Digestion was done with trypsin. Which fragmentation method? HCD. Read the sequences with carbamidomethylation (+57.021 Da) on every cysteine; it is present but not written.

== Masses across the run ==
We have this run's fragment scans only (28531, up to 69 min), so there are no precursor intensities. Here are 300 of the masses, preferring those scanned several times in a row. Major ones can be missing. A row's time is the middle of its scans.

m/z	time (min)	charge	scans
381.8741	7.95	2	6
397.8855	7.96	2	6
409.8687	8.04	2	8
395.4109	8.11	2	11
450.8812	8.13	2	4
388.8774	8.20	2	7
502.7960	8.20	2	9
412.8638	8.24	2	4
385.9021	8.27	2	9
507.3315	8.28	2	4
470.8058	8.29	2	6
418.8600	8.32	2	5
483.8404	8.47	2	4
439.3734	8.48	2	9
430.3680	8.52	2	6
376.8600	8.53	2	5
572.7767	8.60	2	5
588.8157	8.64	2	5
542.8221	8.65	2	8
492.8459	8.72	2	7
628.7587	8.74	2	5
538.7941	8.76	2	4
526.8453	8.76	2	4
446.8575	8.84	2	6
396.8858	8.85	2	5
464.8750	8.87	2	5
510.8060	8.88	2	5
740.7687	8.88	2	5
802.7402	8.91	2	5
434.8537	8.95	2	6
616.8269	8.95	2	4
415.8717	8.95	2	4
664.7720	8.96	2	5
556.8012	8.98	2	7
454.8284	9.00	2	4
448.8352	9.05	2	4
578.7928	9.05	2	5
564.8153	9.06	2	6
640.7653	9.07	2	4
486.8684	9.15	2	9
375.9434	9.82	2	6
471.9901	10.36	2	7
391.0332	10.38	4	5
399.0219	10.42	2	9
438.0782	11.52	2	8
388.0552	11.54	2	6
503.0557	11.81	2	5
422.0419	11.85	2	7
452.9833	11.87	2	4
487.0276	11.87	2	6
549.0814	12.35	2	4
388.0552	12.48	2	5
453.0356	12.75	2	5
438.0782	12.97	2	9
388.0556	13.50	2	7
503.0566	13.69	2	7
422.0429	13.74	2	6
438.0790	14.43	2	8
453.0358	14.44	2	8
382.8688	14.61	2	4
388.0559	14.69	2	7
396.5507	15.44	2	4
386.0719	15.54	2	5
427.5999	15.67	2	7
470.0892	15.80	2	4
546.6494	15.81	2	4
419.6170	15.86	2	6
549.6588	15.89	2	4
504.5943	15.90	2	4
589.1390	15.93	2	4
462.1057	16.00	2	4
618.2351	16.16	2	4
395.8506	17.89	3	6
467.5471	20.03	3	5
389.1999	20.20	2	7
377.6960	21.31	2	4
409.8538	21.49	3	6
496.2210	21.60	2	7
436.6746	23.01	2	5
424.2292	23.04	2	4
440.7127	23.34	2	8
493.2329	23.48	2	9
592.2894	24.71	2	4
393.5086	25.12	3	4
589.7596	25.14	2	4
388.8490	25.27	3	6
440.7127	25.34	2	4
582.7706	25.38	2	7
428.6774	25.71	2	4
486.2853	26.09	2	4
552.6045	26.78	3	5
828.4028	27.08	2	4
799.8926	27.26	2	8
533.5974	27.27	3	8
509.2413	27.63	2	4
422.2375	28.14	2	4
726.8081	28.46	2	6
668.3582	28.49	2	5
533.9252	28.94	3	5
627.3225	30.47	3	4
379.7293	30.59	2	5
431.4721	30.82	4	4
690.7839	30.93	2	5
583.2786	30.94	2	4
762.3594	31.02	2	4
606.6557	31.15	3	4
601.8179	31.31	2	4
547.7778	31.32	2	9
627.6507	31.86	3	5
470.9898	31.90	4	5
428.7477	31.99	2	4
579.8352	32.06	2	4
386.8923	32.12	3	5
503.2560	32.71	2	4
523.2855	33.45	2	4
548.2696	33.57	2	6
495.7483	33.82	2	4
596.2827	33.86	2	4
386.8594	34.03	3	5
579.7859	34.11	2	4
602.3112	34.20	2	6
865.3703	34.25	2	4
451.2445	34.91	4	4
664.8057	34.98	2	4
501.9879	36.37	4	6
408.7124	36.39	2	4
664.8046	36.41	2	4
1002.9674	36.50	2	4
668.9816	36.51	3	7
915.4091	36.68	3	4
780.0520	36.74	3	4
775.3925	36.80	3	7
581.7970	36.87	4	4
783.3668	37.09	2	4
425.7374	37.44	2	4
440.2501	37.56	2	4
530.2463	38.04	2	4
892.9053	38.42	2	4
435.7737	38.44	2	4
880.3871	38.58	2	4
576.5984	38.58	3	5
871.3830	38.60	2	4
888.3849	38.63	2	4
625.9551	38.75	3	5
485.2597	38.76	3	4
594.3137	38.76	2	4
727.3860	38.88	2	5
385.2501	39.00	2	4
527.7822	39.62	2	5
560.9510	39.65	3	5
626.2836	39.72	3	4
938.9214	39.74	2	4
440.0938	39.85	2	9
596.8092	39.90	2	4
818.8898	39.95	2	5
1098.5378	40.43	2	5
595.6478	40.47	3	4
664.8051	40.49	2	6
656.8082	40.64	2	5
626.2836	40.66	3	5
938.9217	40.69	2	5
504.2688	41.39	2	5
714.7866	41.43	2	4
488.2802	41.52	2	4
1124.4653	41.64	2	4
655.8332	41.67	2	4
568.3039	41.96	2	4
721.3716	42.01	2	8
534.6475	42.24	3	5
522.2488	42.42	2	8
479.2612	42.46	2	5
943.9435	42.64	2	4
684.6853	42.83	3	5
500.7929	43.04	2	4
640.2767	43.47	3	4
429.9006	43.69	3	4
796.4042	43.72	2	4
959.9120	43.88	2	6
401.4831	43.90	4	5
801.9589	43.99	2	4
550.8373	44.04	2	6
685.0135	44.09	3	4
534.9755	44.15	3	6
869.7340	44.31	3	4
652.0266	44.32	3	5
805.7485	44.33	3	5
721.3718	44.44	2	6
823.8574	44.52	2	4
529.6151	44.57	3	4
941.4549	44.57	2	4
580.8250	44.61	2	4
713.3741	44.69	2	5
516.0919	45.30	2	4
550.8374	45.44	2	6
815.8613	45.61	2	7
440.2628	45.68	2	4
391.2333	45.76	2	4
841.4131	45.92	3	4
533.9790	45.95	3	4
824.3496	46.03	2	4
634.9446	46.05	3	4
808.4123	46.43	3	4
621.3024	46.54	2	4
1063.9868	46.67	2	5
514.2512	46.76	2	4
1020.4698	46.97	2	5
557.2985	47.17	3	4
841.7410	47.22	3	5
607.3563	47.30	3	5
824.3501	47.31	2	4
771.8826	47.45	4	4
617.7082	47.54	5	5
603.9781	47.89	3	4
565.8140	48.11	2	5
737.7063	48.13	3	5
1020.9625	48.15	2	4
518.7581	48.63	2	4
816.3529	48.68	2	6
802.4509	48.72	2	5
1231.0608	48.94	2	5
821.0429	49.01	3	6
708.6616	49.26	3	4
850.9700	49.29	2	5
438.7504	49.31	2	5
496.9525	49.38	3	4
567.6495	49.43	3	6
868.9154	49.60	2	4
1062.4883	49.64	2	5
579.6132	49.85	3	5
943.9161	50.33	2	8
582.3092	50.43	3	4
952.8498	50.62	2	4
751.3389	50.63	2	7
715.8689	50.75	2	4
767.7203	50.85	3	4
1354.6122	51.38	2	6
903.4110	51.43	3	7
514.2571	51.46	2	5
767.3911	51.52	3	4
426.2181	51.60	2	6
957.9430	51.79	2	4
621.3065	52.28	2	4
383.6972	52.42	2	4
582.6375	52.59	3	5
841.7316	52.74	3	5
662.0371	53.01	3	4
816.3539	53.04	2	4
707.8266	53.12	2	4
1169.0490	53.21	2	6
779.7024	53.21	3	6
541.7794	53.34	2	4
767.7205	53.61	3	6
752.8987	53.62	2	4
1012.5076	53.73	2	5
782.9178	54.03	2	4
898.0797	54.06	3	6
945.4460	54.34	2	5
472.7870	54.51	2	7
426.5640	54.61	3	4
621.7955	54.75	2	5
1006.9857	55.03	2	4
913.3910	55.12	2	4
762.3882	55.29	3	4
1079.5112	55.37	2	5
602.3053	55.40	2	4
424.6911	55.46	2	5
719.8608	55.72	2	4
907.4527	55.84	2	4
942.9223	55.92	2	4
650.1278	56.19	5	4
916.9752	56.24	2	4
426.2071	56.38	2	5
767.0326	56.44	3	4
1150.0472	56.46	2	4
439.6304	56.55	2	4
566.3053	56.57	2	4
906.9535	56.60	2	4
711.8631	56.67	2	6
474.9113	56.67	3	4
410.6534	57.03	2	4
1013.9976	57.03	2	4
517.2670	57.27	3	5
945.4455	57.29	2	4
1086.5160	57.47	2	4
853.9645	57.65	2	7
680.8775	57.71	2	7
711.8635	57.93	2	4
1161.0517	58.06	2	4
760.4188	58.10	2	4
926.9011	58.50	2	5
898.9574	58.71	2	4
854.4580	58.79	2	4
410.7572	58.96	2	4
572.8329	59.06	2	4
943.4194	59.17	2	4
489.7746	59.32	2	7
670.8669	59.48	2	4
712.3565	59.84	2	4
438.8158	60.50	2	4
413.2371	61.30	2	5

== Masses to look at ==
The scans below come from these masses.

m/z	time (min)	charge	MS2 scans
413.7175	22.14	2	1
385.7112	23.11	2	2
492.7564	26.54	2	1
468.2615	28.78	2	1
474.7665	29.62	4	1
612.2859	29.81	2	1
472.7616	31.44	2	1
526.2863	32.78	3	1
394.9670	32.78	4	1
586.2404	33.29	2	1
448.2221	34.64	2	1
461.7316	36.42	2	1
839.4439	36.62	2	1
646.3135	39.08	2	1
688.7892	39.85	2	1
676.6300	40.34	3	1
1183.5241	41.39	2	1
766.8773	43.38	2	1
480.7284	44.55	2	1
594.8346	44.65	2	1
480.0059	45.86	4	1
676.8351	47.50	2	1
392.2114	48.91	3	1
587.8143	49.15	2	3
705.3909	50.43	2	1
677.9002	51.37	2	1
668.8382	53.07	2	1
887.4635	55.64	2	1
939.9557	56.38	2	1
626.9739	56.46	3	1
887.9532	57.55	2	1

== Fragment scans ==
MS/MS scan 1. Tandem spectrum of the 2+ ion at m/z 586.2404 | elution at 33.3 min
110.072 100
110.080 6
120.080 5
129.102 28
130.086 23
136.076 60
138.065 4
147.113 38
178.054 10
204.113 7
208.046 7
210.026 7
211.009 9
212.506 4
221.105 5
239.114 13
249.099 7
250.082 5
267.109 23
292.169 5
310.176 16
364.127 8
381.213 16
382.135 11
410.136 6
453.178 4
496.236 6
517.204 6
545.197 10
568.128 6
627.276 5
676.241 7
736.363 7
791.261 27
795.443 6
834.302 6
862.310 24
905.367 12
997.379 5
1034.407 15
Explained peaks: 110.072 -> imm. H; 129.102 -> y1-H2O; 130.086 -> y1-NH3; 136.076 -> imm. Y; 147.113 -> y1; 239.114 -> a2; 249.099 -> b2-H2O; 267.109 -> b2; 310.176 -> y2; 364.127 -> b3-H2O; 381.213 -> y3; 382.135 -> b3; 410.136 -> internal DYM; 496.236 -> y4; 517.204 -> a4; 545.197 -> b4; 627.276 -> y5; 676.241 -> b5; 791.261 -> b6; 834.302 -> a7; 862.310 -> b7; 905.367 -> y7; 1034.407 -> y8
Peptide call: HEDYMDAYK 0.99

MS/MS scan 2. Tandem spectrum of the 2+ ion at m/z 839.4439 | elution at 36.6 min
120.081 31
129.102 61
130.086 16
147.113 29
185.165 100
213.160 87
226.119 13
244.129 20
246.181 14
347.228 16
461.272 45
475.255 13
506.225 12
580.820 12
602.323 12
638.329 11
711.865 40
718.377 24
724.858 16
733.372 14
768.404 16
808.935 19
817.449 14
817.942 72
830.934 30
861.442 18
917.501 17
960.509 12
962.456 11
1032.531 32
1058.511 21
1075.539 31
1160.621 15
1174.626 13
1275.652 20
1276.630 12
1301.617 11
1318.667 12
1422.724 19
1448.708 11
Explained peaks: 120.081 -> imm. F; 129.102 -> y1-H2O; 130.086 -> y1-NH3; 147.113 -> y1; 185.165 -> a2; 213.160 -> b2; 244.129 -> internal DK; 246.181 -> y2; 347.228 -> y3; 461.272 -> y4; 475.255 -> b4; 506.225 -> internal FDKD; 602.323 -> y10++; 718.377 -> b6; 724.858 -> y12-NH3++; 733.372 -> y12++; 817.449 -> b7; 830.934 -> p-NH3++; 861.442 -> y7; 960.509 -> y8; 1058.511 -> y9-NH3; 1075.539 -> y9; 1318.667 -> y11; 1448.708 -> y12-NH3
Peptide call: VLFDKDVNER[+0.9840]NTVK 0.70; or VLFDKDVNERN[+0.9840]TVK 0.15

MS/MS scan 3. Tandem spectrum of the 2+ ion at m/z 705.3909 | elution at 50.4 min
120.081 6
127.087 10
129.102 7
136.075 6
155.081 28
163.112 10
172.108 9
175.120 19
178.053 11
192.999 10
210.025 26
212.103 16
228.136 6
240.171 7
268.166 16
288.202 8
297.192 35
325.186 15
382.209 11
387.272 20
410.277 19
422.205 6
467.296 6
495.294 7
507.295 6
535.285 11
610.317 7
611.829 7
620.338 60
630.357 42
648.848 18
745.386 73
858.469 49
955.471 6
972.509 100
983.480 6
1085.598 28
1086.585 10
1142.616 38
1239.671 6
Explained peaks: 127.087 -> internal GP-CO; 155.081 -> internal GP; 175.120 -> y1; 212.103 -> internal GPG; 228.136 -> internal LN; 240.171 -> a3; 268.166 -> b3; 288.202 -> y2; 297.192 -> a4; 325.186 -> b4; 382.209 -> internal PGLN; 387.272 -> y3; 495.294 -> internal PGLNI; 535.285 -> b6-NH3; 610.317 -> internal PGLNID; 611.829 -> y11-NH3++; 620.338 -> y11++; 630.357 -> y5; 648.848 -> y12++; 745.386 -> y6; 858.469 -> y7; 972.509 -> y8; 1085.598 -> y9; 1142.616 -> y10; 1239.671 -> y11
Peptide call: LGPGLNIDQDVIR 0.99

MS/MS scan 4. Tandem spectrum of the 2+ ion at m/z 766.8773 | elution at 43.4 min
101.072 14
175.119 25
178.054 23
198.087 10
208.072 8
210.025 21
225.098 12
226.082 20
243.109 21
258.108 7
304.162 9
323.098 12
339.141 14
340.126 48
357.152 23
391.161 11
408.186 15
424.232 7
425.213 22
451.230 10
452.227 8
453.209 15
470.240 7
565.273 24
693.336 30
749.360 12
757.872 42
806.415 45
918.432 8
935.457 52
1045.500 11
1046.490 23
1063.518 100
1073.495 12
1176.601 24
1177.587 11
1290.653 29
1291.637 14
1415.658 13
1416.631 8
Explained peaks: 101.072 -> a1; 175.119 -> y1; 225.098 -> b2-H2O; 226.082 -> b2-NH3; 243.109 -> b2; 258.108 -> internal QE; 304.162 -> y2; 339.141 -> b3-H2O; 340.126 -> b3-NH3; 357.152 -> b3; 391.161 -> internal NFE; 451.230 -> y3; 452.227 -> b4-H2O; 453.209 -> b4-NH3; 470.240 -> b4; 565.273 -> y4; 693.336 -> y5; 757.872 -> p-H2O++; 806.415 -> y6; 918.432 -> y7-NH3; 935.457 -> y7; 1045.500 -> y8-H2O; 1046.490 -> y8-NH3; 1063.518 -> y8; 1176.601 -> y9; 1290.653 -> y10
Peptide call: QNNIQELQNFER 0.99

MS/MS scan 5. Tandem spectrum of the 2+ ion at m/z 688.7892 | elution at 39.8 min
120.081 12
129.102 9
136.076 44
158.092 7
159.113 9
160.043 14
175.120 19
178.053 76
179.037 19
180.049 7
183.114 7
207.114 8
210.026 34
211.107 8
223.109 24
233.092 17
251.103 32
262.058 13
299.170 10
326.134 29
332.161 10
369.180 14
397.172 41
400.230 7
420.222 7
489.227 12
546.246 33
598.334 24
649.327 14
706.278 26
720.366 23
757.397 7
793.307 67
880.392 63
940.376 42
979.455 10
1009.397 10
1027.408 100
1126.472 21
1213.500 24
Explained peaks: 120.081 -> imm. F; 136.076 -> imm. Y; 158.092 -> y1-NH3; 175.120 -> y1; 223.109 -> a2; 233.092 -> b2-H2O; 251.103 -> b2; 332.161 -> b3-H2O; 489.227 -> y4; 546.246 -> y5; 706.278 -> y6; 793.307 -> y7; 940.376 -> y8; 1009.397 -> y9-H2O; 1027.408 -> y9; 1126.472 -> y10; 1213.500 -> y11
Peptide call: YSVSFSCGPGCR 0.99

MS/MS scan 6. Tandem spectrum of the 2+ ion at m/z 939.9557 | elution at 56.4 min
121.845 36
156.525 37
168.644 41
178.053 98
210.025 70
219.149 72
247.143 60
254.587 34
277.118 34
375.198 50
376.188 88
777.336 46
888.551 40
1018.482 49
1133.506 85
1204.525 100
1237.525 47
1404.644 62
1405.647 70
Explained peaks: 219.149 -> a2; 247.143 -> b2; 277.118 -> internal FE; 375.198 -> y3; 376.188 -> b3; 777.336 -> y7; 1018.482 -> y9; 1133.506 -> y10; 1204.525 -> y11; 1404.644 -> y13; 1405.647 -> y13 isotope
Peptide call: VFEVSLADLQADTDAER 0.99

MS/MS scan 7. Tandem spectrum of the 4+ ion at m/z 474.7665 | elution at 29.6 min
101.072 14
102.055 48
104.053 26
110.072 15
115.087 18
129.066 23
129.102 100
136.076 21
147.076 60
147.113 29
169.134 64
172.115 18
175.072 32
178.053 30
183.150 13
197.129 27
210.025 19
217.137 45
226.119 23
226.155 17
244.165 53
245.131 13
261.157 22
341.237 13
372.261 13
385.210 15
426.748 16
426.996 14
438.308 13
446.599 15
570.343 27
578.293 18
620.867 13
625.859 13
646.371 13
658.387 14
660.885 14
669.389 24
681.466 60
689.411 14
Explained peaks: 102.055 -> imm. E; 129.102 -> y1-H2O; 147.076 -> a2; 147.113 -> y1; 175.072 -> b2; 226.155 -> y2-H2O; 244.165 -> y2; 341.237 -> y6++; 372.261 -> y3; 385.210 -> internal PVST; 438.308 -> internal KPIV; 446.599 -> y12+++; 570.343 -> y10++; 620.867 -> y11++; 660.885 -> y12-NH3++; 669.389 -> y12++; 681.466 -> y6
Peptide call: SSPVSTPTSENKPIVKPK 0.90

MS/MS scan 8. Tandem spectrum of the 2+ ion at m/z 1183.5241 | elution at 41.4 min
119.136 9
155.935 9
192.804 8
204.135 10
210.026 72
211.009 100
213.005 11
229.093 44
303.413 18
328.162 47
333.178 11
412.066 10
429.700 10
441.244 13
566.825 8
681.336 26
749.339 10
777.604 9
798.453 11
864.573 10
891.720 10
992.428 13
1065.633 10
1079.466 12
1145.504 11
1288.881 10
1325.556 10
Explained peaks: 229.093 -> b2; 328.162 -> b3; 441.244 -> b4; 1325.556 -> y11
Peptide call: NNVLAERN[+0.9840]ENM[+15.9949]SDQAMEVER 0.20; or NNVLAERNENMSDQAM[+15.9949]EVER as its M+1 isotope 0.15; or NNVLAERNENM[+15.9949]SDQAMEVER as its M+1 isotope 0.10

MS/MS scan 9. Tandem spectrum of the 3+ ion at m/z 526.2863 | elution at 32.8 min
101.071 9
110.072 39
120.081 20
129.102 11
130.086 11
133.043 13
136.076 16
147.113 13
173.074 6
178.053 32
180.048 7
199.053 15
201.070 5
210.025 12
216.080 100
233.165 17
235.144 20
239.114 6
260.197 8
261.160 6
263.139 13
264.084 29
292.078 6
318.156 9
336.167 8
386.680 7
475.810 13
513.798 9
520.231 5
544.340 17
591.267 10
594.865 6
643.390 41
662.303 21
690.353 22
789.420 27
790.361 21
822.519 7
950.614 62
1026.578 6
Explained peaks: 101.071 -> imm. Q; 110.072 -> imm. H; 129.102 -> y1-H2O; 130.086 -> y1-NH3; 133.043 -> a1; 147.113 -> y1; 260.197 -> y2; 264.084 -> a2; 292.078 -> b2; 318.156 -> internal PTH-H2O; 336.167 -> internal PTH; 475.810 -> y8++; 544.340 -> y9++; 594.865 -> y10++; 643.390 -> y11++; 950.614 -> y8
Peptide call: CMPTHPQRPLVLK 0.99

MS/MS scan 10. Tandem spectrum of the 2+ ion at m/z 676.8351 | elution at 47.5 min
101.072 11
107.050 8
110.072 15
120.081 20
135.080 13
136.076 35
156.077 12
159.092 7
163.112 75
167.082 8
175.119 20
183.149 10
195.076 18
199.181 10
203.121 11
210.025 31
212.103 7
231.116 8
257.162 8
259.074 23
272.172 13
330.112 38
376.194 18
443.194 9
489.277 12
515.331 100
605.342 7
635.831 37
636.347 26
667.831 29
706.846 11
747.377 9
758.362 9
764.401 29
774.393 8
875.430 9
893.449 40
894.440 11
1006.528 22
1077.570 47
Explained peaks: 101.072 -> a1; 120.081 -> imm. F; 175.119 -> y1; 212.103 -> b2-CH4SO; 259.074 -> b2-NH3; 330.112 -> b3-NH3; 376.194 -> y3; 443.194 -> b4-NH3; 489.277 -> y4; 636.347 -> y5; 667.831 -> p-H2O++; 747.377 -> y6-NH3; 764.401 -> y6; 875.430 -> y7-H2O; 893.449 -> y7; 1006.528 -> y8; 1077.570 -> y9
Peptide call: QM[+15.9949]ALEQFLSNR 0.99

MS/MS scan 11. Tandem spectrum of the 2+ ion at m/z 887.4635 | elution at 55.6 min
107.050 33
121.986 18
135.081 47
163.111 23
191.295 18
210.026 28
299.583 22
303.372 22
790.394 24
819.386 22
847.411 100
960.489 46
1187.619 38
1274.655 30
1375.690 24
Explained peaks: 790.394 -> y7; 847.411 -> y8; 960.489 -> y9; 1187.619 -> y11; 1274.655 -> y12; 1375.690 -> y13
Peptide call: LSPTTSNLLGLMAENGR 0.90

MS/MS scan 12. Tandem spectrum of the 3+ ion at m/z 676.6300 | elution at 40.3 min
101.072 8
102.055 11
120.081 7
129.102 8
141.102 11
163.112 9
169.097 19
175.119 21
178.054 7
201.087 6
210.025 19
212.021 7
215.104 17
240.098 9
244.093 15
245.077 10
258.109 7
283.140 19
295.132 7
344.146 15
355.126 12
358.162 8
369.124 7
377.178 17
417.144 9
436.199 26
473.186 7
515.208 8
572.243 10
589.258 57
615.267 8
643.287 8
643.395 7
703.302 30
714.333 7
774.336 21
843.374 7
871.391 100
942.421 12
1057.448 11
Explained peaks: 101.072 -> imm. Q; 102.055 -> imm. E; 141.102 -> internal AP-CO; 169.097 -> internal AP; 175.119 -> y1; 201.087 -> internal AE; 215.104 -> b2; 240.098 -> internal EQ-H2O; 244.093 -> internal QD; 245.077 -> internal DE; 258.109 -> internal EQ; 283.140 -> internal PAN; 295.132 -> y5++; 344.146 -> b3; 358.162 -> internal DEL; 377.178 -> y3; 436.199 -> y8++; 473.186 -> internal DELD; 589.258 -> y5; 643.287 -> b6; 703.302 -> y6; 714.333 -> b7; 774.336 -> y7; 843.374 -> b8; 871.391 -> y8; 942.421 -> y9; 1057.448 -> y10
Peptide call: VDELDAAEQDAPANPDSDR 0.99

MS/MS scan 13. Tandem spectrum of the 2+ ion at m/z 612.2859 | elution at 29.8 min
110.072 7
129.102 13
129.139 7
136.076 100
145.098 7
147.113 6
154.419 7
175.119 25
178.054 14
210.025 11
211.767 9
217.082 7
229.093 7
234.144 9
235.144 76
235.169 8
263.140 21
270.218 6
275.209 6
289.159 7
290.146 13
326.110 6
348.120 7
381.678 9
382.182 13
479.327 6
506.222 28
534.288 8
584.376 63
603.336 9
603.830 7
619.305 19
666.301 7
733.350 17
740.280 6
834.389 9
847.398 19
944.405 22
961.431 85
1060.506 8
Explained peaks: 136.076 -> imm. Y; 175.119 -> y1; 217.082 -> internal SE; 229.093 -> internal NN; 235.144 -> a2; 263.140 -> b2; 290.146 -> y2; 506.222 -> y4; 619.305 -> y5; 733.350 -> y6; 847.398 -> y7; 944.405 -> y8-NH3; 961.431 -> y8; 1060.506 -> y9
Peptide call: YVNNNISEDR 0.99

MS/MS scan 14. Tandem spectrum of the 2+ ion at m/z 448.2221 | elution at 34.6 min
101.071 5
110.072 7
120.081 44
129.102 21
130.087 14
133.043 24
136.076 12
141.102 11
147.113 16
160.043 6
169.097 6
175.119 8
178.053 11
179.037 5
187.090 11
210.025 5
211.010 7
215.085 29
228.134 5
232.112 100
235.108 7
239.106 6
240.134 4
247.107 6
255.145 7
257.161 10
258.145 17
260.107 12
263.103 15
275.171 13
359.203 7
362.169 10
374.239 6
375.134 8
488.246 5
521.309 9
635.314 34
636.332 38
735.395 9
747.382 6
Explained peaks: 101.071 -> imm. Q; 120.081 -> imm. F; 129.102 -> y1-H2O; 130.087 -> y1-NH3; 133.043 -> a1; 147.113 -> y1; 228.134 -> internal VQ; 232.112 -> a2; 235.108 -> internal DF-CO; 257.161 -> y2-H2O; 258.145 -> y2-NH3; 260.107 -> b2; 263.103 -> internal DF; 275.171 -> y2; 359.203 -> y6-H2O++; 362.169 -> internal VDF; 374.239 -> y3; 375.134 -> b3; 521.309 -> y4; 636.332 -> y5
Peptide call: CVDFVQK 0.99

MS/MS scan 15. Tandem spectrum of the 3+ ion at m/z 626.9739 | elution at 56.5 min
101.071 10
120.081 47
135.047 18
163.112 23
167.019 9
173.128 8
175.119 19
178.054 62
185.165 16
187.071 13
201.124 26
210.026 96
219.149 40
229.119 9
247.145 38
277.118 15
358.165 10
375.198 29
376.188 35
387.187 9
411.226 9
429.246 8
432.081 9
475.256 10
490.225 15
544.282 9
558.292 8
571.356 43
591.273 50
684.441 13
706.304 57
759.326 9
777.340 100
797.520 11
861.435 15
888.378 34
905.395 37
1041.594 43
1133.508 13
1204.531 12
The same neutral mass as scan 6, in a different charge state and at about the same time. Recurring here: scan 6's b2, b3, y3, y7, y10 and y11.
Explained peaks: 101.071 -> imm. Q; 120.081 -> imm. F; 173.128 -> internal SL-CO; 175.119 -> y1; 187.071 -> internal AD; 201.124 -> internal SL; 219.149 -> a2; 229.119 -> internal EV; 247.145 -> b2; 277.118 -> internal FE; 375.198 -> y3; 376.188 -> b3; 387.187 -> internal SLAD; 475.256 -> b4; 490.225 -> y4; 544.282 -> b5-H2O; 591.273 -> y5; 706.304 -> y6; 759.326 -> y7-H2O; 777.340 -> y7; 861.435 -> b8; 888.378 -> y8-NH3; 905.395 -> y8; 1133.508 -> y10; 1204.531 -> y11
Peptide call: VFEVSLADLQADTDAER 0.99
Further peaks fit a co-eluting peptide: IVDELIPSVLR (2+), giving 571.356 -> y5; 684.441 -> y6; 797.520 -> y7; 1041.594 -> y9

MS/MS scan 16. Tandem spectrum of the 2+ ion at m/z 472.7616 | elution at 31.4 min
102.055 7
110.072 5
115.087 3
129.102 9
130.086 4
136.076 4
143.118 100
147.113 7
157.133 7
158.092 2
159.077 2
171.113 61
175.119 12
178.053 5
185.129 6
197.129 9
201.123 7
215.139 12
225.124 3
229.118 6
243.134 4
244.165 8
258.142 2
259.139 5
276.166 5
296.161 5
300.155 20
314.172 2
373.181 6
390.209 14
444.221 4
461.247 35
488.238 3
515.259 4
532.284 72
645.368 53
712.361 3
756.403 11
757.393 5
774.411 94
Explained peaks: 102.055 -> imm. E; 143.118 -> a2; 157.133 -> internal LA-CO; 158.092 -> y1-NH3; 171.113 -> b2; 175.119 -> y1; 185.129 -> internal LA; 201.123 -> internal VE-CO; 215.139 -> internal EL-CO; 225.124 -> internal EL-H2O; 229.118 -> internal VE; 243.134 -> internal EL; 259.139 -> y2-NH3; 276.166 -> y2; 296.161 -> internal ELA-H2O; 300.155 -> b3; 314.172 -> internal ELA; 373.181 -> y3-NH3; 390.209 -> y3; 444.221 -> y4-NH3; 461.247 -> y4; 515.259 -> y5-NH3; 532.284 -> y5; 645.368 -> y6; 756.403 -> y7-H2O; 774.411 -> y7
Peptide call: AVELAANTR 0.99

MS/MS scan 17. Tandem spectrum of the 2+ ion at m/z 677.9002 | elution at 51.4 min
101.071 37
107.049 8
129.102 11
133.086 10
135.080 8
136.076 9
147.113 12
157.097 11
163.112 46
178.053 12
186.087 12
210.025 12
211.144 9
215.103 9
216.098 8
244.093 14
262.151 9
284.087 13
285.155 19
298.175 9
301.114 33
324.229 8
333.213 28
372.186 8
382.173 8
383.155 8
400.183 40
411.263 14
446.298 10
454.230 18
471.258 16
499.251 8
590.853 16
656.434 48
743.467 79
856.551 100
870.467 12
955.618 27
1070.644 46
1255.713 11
Explained peaks: 101.071 -> imm. Q; 129.102 -> a2; 147.113 -> y1; 157.097 -> b2; 186.087 -> internal GQ; 211.144 -> internal PL; 215.103 -> internal DV; 216.098 -> internal QD-CO; 244.093 -> internal QD; 285.155 -> b3; 298.175 -> internal ISP; 301.114 -> internal GQD; 324.229 -> internal PLI; 333.213 -> y3; 372.186 -> a4; 382.173 -> b4-H2O; 383.155 -> b4-NH3; 400.183 -> b4; 411.263 -> internal ISPL; 446.298 -> y4; 471.258 -> a5; 499.251 -> b5; 590.853 -> y11-H2O++; 656.434 -> y6; 743.467 -> y7; 856.551 -> y8; 955.618 -> y9; 1070.644 -> y10
Peptide call: VGQDVISPLISVK 0.99

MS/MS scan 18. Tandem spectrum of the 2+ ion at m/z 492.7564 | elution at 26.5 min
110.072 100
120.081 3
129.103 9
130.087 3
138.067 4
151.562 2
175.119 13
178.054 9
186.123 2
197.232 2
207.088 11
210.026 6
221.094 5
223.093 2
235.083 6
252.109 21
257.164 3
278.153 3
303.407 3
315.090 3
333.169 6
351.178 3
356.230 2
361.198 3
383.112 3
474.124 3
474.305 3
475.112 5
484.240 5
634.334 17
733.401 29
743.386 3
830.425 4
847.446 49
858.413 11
Explained peaks: 110.072 -> imm. H; 175.119 -> y1; 235.083 -> b2-NH3; 252.109 -> b2; 257.164 -> y2-NH3; 333.169 -> b3-H2O; 351.178 -> b3; 356.230 -> y3-NH3; 474.305 -> y4; 484.240 -> p-NH3++; 634.334 -> y5; 733.401 -> y6; 830.425 -> y7-NH3; 847.446 -> y7
Peptide call: HNVCTVVR 0.99

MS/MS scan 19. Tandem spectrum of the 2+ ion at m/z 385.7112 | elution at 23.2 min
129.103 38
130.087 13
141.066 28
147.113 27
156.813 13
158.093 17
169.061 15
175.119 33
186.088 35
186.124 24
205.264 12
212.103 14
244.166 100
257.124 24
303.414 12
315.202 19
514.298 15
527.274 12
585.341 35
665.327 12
Explained peaks: 129.103 -> y1-H2O; 130.087 -> y1-NH3; 147.113 -> y1; 158.093 -> a2; 169.061 -> b2-NH3; 186.088 -> b2; 244.166 -> y2; 257.124 -> b3; 315.202 -> y3; 514.298 -> y5; 585.341 -> y6
Peptide call: ANAQAAPK 0.99

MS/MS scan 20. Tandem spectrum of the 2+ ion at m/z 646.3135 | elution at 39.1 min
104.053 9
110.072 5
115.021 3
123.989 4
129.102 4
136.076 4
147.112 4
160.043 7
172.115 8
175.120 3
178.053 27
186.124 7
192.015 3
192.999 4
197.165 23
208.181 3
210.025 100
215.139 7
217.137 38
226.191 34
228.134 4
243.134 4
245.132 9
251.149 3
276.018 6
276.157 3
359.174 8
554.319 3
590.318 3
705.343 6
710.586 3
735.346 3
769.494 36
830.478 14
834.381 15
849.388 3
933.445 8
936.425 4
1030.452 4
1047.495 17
Explained peaks: 104.053 -> imm. M; 129.102 -> y1-H2O; 147.112 -> y1; 217.137 -> a2; 245.132 -> b2; 276.157 -> y2; 359.174 -> b3; 590.318 -> y5; 705.343 -> y6; 834.381 -> y7; 933.445 -> y8; 1030.452 -> y9-NH3; 1047.495 -> y9
Peptide call: MLNVEDNSIEK 0.99

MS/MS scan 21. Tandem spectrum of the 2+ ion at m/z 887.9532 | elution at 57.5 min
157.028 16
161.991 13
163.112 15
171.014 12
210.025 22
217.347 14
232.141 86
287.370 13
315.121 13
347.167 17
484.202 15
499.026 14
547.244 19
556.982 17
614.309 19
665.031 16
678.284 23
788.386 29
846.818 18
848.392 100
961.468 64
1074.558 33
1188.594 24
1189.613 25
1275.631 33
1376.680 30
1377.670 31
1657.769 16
Relative to scan 11, this peptide measures about 0.98 Da heavier. Moved by the same mass: that scan's y8 to 848.392, y9 to 961.468, y11 to 1188.594, y12 to 1275.631, y13 to 1376.680.
Explained peaks: 232.141 -> y2; 347.167 -> y3; 547.244 -> y5; 614.309 -> internal PTTSNL; 678.284 -> y6; 848.392 -> y8; 961.468 -> y9; 1074.558 -> y10; 1188.594 -> y11; 1275.631 -> y12; 1376.680 -> y13
Peptide call: LSPTTSNLLGLMAEN[+0.9840]GR 0.99

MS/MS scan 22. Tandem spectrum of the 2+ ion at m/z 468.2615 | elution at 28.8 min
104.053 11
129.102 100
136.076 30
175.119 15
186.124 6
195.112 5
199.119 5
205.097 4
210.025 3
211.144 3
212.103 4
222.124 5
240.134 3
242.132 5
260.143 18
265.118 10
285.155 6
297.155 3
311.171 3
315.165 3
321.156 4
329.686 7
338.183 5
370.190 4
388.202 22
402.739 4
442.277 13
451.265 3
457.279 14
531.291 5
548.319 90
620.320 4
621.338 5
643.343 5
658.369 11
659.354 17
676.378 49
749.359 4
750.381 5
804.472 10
Explained peaks: 104.053 -> imm. M; 136.076 -> imm. Y; 175.119 -> y1; 211.144 -> internal PL; 242.132 -> b2-H2O; 260.143 -> b2; 321.156 -> y2-NH3; 338.183 -> y2; 370.190 -> b3-H2O; 388.202 -> b3; 402.739 -> y6++; 451.265 -> y3; 531.291 -> y4-NH3; 548.319 -> y4; 659.354 -> y5-NH3; 676.378 -> y5; 804.472 -> y6
Peptide call: MKQPLYR 0.99

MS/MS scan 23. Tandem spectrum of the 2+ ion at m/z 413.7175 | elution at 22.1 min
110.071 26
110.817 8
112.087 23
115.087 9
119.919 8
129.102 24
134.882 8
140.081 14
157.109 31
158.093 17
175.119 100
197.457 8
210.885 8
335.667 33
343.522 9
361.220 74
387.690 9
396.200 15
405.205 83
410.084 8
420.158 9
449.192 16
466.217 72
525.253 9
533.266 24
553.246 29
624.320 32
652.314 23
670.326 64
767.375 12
Explained peaks: 110.071 -> imm. H; 112.087 -> imm. R-NH3; 157.109 -> y1-H2O; 158.093 -> y1-NH3; 175.119 -> y1; 335.667 -> y6++; 361.220 -> y3; 405.205 -> p-NH3++; 449.192 -> b4-NH3; 466.217 -> b4; 525.253 -> a5; 533.266 -> y5; 553.246 -> b5; 624.320 -> a6; 652.314 -> b6; 670.326 -> y6
Peptide call: RHGDSVR 0.98

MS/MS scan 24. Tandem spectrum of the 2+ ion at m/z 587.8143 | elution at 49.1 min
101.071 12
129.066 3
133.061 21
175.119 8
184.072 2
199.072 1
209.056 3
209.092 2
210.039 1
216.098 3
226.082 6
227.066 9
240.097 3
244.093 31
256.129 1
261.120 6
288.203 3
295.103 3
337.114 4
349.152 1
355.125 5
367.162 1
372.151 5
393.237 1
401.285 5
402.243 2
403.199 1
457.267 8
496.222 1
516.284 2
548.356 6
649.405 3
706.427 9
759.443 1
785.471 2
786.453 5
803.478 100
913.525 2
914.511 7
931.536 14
Explained peaks: 101.071 -> imm. Q; 175.119 -> y1; 216.098 -> a2; 226.082 -> b2-H2O; 227.066 -> b2-NH3; 244.093 -> b2; 256.129 -> internal PGT; 288.203 -> y2; 355.125 -> b3-NH3; 372.151 -> b3; 393.237 -> y7-H2O++; 401.285 -> y3; 402.243 -> y7++; 403.199 -> internal PGTF; 457.267 -> y8-H2O++; 516.284 -> internal PGTFL; 548.356 -> y4; 649.405 -> y5; 706.427 -> y6; 785.471 -> y7-H2O; 786.453 -> y7-NH3; 803.478 -> y7; 913.525 -> y8-H2O; 914.511 -> y8-NH3; 931.536 -> y8
Peptide call: DQQPGTFLLR 0.99

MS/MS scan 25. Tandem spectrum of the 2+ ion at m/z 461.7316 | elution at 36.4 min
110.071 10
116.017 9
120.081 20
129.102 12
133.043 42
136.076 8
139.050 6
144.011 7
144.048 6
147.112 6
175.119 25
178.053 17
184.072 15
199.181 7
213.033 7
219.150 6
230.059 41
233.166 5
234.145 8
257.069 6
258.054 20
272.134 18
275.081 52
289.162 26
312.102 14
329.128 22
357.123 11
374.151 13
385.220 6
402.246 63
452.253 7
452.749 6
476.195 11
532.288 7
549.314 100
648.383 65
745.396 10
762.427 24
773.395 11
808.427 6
Explained peaks: 120.081 -> imm. F; 133.043 -> a1; 175.119 -> y1; 257.069 -> b2-H2O; 258.054 -> b2-NH3; 272.134 -> y2-NH3; 275.081 -> b2; 289.162 -> y2; 357.123 -> b3-NH3; 374.151 -> b3; 385.220 -> y3-NH3; 402.246 -> y3; 532.288 -> y4-NH3; 549.314 -> y4; 648.383 -> y5; 745.396 -> y6-NH3; 762.427 -> y6
Peptide call: CNVFINR 0.99

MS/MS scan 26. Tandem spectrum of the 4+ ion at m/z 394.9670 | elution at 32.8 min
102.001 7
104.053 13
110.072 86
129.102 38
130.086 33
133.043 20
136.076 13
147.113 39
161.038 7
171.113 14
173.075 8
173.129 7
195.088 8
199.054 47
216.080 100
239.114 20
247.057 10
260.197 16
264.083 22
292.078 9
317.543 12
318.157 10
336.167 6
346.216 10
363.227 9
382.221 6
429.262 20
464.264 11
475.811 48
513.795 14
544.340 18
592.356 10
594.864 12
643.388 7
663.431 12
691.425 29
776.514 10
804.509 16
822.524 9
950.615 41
The same neutral mass as scan 9, at another charge and at about the same time. Recurring here: scan 9's b2, y1, y2, y8, y8++, y9++, y10++ and y11++.
Explained peaks: 104.053 -> imm. M; 110.072 -> imm. H; 129.102 -> y1-H2O; 130.086 -> y1-NH3; 133.043 -> a1; 147.113 -> y1; 239.114 -> internal TH; 260.197 -> y2; 264.083 -> a2; 292.078 -> b2; 317.543 -> y8+++; 318.157 -> internal PTH-H2O; 336.167 -> internal PTH; 363.227 -> y9+++; 382.221 -> internal PQR; 429.262 -> y11+++; 475.811 -> y8++; 544.340 -> y9++; 592.356 -> internal PQRPL; 594.864 -> y10++; 643.388 -> y11++; 691.425 -> internal PQRPLV; 950.615 -> y8
Peptide call: CMPTHPQRPLVLK 0.99

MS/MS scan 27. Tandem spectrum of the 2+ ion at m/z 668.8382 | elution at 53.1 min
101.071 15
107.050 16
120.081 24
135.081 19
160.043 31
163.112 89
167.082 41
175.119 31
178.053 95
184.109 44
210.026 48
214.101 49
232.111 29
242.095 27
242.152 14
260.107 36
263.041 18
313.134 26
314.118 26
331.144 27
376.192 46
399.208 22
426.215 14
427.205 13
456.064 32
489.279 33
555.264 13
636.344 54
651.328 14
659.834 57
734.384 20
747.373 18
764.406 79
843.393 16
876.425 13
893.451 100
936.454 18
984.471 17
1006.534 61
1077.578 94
Relative to scan 10, the neutral mass is about 15.99 Da lighter. Shared peaks include that scan's y1, y3, y4, y5, y6, y7, y8 and y9.
Explained peaks: 101.071 -> a1; 120.081 -> imm. F; 175.119 -> y1; 232.111 -> a2; 242.095 -> b2-H2O; 260.107 -> b2; 313.134 -> b3-H2O; 314.118 -> b3-NH3; 331.144 -> b3; 376.192 -> y3; 426.215 -> b4-H2O; 427.205 -> b4-NH3; 489.279 -> y4; 555.264 -> b5-H2O; 636.344 -> y5; 659.834 -> p-H2O++; 747.373 -> y6-NH3; 764.406 -> y6; 876.425 -> y7-NH3; 893.451 -> y7; 1006.534 -> y8; 1077.578 -> y9
Peptide call: QMALEQFLSNR 0.99

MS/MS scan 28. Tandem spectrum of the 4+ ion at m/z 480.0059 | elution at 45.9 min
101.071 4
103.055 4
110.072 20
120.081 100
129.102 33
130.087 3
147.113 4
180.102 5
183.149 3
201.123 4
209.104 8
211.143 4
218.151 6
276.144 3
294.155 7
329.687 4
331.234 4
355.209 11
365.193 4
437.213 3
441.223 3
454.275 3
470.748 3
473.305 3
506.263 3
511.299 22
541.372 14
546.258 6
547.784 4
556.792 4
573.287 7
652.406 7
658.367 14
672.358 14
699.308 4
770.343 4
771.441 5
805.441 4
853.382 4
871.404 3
Explained peaks: 110.072 -> imm. H; 120.081 -> imm. F; 129.102 -> y1-H2O; 130.087 -> y1-NH3; 147.113 -> y1; 201.123 -> y2-NH3; 209.104 -> internal AH; 218.151 -> y2; 294.155 -> internal GVH; 329.687 -> y6++; 355.209 -> y3; 365.193 -> internal GVHA; 437.213 -> internal DLAH; 441.223 -> internal FGVH; 454.275 -> y4; 470.748 -> b8++; 506.263 -> b9++; 511.299 -> y5; 547.784 -> b10-H2O++; 556.792 -> b10++; 658.367 -> y6; 805.441 -> y7
Peptide call: LKDLAHFDATFFGVHAK 0.99
Further peaks fit a co-eluting peptide: KSLEDVVQPIIAK (3+), giving 331.234 -> y3; 541.372 -> y5; 573.287 -> b5; 672.358 -> b6

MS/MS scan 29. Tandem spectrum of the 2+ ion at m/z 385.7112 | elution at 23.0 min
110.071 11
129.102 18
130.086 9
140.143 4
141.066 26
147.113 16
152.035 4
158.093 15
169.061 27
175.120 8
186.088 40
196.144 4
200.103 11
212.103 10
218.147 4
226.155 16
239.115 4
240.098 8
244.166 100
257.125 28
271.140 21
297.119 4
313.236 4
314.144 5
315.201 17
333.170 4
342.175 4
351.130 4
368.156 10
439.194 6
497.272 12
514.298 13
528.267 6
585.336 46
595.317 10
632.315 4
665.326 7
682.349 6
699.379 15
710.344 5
The same precursor as scan 19 and at about the same time. Recurring here: that scan's b2, b3, y1, y2, y3, y5 and y6.
Explained peaks: 129.102 -> y1-H2O; 130.086 -> y1-NH3; 147.113 -> y1; 158.093 -> a2; 169.061 -> b2-NH3; 186.088 -> b2; 200.103 -> internal AQ; 226.155 -> y2-H2O; 239.115 -> b3-H2O; 240.098 -> b3-NH3; 244.166 -> y2; 257.125 -> b3; 271.140 -> internal AQA; 314.144 -> internal NAQ; 315.201 -> y3; 342.175 -> internal AQAA; 368.156 -> b4-NH3; 439.194 -> b5-NH3; 497.272 -> y5-NH3; 514.298 -> y5; 585.336 -> y6; 682.349 -> y7-NH3; 699.379 -> y7
Peptide call: ANAQAAPK 0.99

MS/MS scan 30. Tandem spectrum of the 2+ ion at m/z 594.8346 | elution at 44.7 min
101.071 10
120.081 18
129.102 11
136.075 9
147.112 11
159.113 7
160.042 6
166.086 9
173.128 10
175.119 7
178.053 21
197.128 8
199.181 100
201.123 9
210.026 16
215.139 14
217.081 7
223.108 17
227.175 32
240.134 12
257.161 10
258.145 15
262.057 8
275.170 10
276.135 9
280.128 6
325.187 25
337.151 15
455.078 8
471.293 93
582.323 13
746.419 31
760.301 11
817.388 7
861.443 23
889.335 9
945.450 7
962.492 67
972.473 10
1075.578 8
Explained peaks: 101.071 -> imm. Q; 120.081 -> imm. F; 129.102 -> y1-H2O; 147.112 -> y1; 197.128 -> internal PV; 199.181 -> a2; 215.139 -> internal LT; 217.081 -> internal TD; 227.175 -> b2; 257.161 -> y2-H2O; 258.145 -> y2-NH3; 275.170 -> y2; 276.135 -> internal FQ; 325.187 -> internal QPV; 471.293 -> y4; 582.323 -> y5-NH3; 746.419 -> y6; 861.443 -> y7; 962.492 -> y8; 1075.578 -> y9
Peptide call: LLTDFQPVQK 0.99

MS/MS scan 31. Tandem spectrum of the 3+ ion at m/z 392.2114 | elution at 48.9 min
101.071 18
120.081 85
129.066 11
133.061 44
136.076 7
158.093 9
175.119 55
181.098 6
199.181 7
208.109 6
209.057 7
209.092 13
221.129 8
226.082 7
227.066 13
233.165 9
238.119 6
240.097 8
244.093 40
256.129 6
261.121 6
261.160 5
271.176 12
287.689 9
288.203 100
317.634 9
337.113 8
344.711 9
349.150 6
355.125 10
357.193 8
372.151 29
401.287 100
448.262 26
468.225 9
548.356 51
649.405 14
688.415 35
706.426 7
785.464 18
The same neutral mass as scan 24, in a different charge state and at about the same time. The peaks in common include scan 24's b2, b3, y1, y2, y3, y4, y5 and y6.
Explained peaks: 101.071 -> imm. Q; 120.081 -> imm. F; 158.093 -> y1-NH3; 175.119 -> y1; 226.082 -> b2-H2O; 227.066 -> b2-NH3; 233.165 -> internal FL-CO; 238.119 -> internal PGT-H2O; 244.093 -> b2; 256.129 -> internal PGT; 261.160 -> internal FL; 271.176 -> y2-NH3; 288.203 -> y2; 344.711 -> y6-H2O++; 355.125 -> b3-NH3; 372.151 -> b3; 401.287 -> y3; 548.356 -> y4; 649.405 -> y5; 688.415 -> y6-H2O; 706.426 -> y6; 785.464 -> y7-H2O
Peptide call: DQQPGTFLLR 0.99

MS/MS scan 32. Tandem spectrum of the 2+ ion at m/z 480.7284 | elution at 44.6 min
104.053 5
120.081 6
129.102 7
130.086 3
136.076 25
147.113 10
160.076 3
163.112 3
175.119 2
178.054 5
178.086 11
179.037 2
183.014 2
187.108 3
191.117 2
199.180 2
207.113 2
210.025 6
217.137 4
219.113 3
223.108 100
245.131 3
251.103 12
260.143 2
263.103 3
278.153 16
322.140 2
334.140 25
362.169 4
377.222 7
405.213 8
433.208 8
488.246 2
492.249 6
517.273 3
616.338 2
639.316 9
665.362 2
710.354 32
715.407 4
Explained peaks: 104.053 -> imm. M; 120.081 -> imm. F; 129.102 -> y1-H2O; 130.086 -> y1-NH3; 136.076 -> imm. Y; 147.113 -> y1; 191.117 -> internal AF-CO; 219.113 -> internal AF; 223.108 -> a2; 251.103 -> b2; 260.143 -> y2-H2O; 263.103 -> internal FD; 278.153 -> y2; 322.140 -> b3; 334.140 -> internal AFD; 362.169 -> internal FDV; 377.222 -> y3; 433.208 -> internal AFDV; 492.249 -> y4; 639.316 -> y5; 710.354 -> y6
Peptide call: SYAFDVMK 0.99

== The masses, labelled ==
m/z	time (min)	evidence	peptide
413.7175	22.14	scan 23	RHGDSVR
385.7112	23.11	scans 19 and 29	ANAQAAPK
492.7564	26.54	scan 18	HNVCTVVR
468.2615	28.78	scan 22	MKQPLYR
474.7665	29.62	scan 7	SSPVSTPTSENKPIVKPK
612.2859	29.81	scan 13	YVNNNISEDR
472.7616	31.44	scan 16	AVELAANTR
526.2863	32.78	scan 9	CMPTHPQRPLVLK
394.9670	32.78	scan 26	CMPTHPQRPLVLK
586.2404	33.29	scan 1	HEDYMDAYK
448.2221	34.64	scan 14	CVDFVQK
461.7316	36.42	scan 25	CNVFINR
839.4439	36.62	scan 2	VLFDKDVNER[+0.9840]NTVK (site uncertain)
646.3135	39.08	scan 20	MLNVEDNSIEK
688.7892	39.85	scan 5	YSVSFSCGPGCR
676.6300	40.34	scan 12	VDELDAAEQDAPANPDSDR
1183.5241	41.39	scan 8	NNVLAERN[+0.9840]ENM[+15.9949]SDQAMEVER (only a guess)
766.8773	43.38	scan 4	QNNIQELQNFER
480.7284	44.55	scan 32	SYAFDVMK
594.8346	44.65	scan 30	LLTDFQPVQK
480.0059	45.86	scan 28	LKDLAHFDATFFGVHAK
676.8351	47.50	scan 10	QM[+15.9949]ALEQFLSNR
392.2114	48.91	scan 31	DQQPGTFLLR
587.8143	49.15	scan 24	DQQPGTFLLR
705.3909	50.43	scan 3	LGPGLNIDQDVIR
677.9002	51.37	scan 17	VGQDVISPLISVK
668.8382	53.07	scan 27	QMALEQFLSNR
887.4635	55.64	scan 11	LSPTTSNLLGLMAENGR
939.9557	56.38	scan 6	VFEVSLADLQADTDAER
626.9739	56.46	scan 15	VFEVSLADLQADTDAER
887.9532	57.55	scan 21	LSPTTSNLLGLMAEN[+0.9840]GR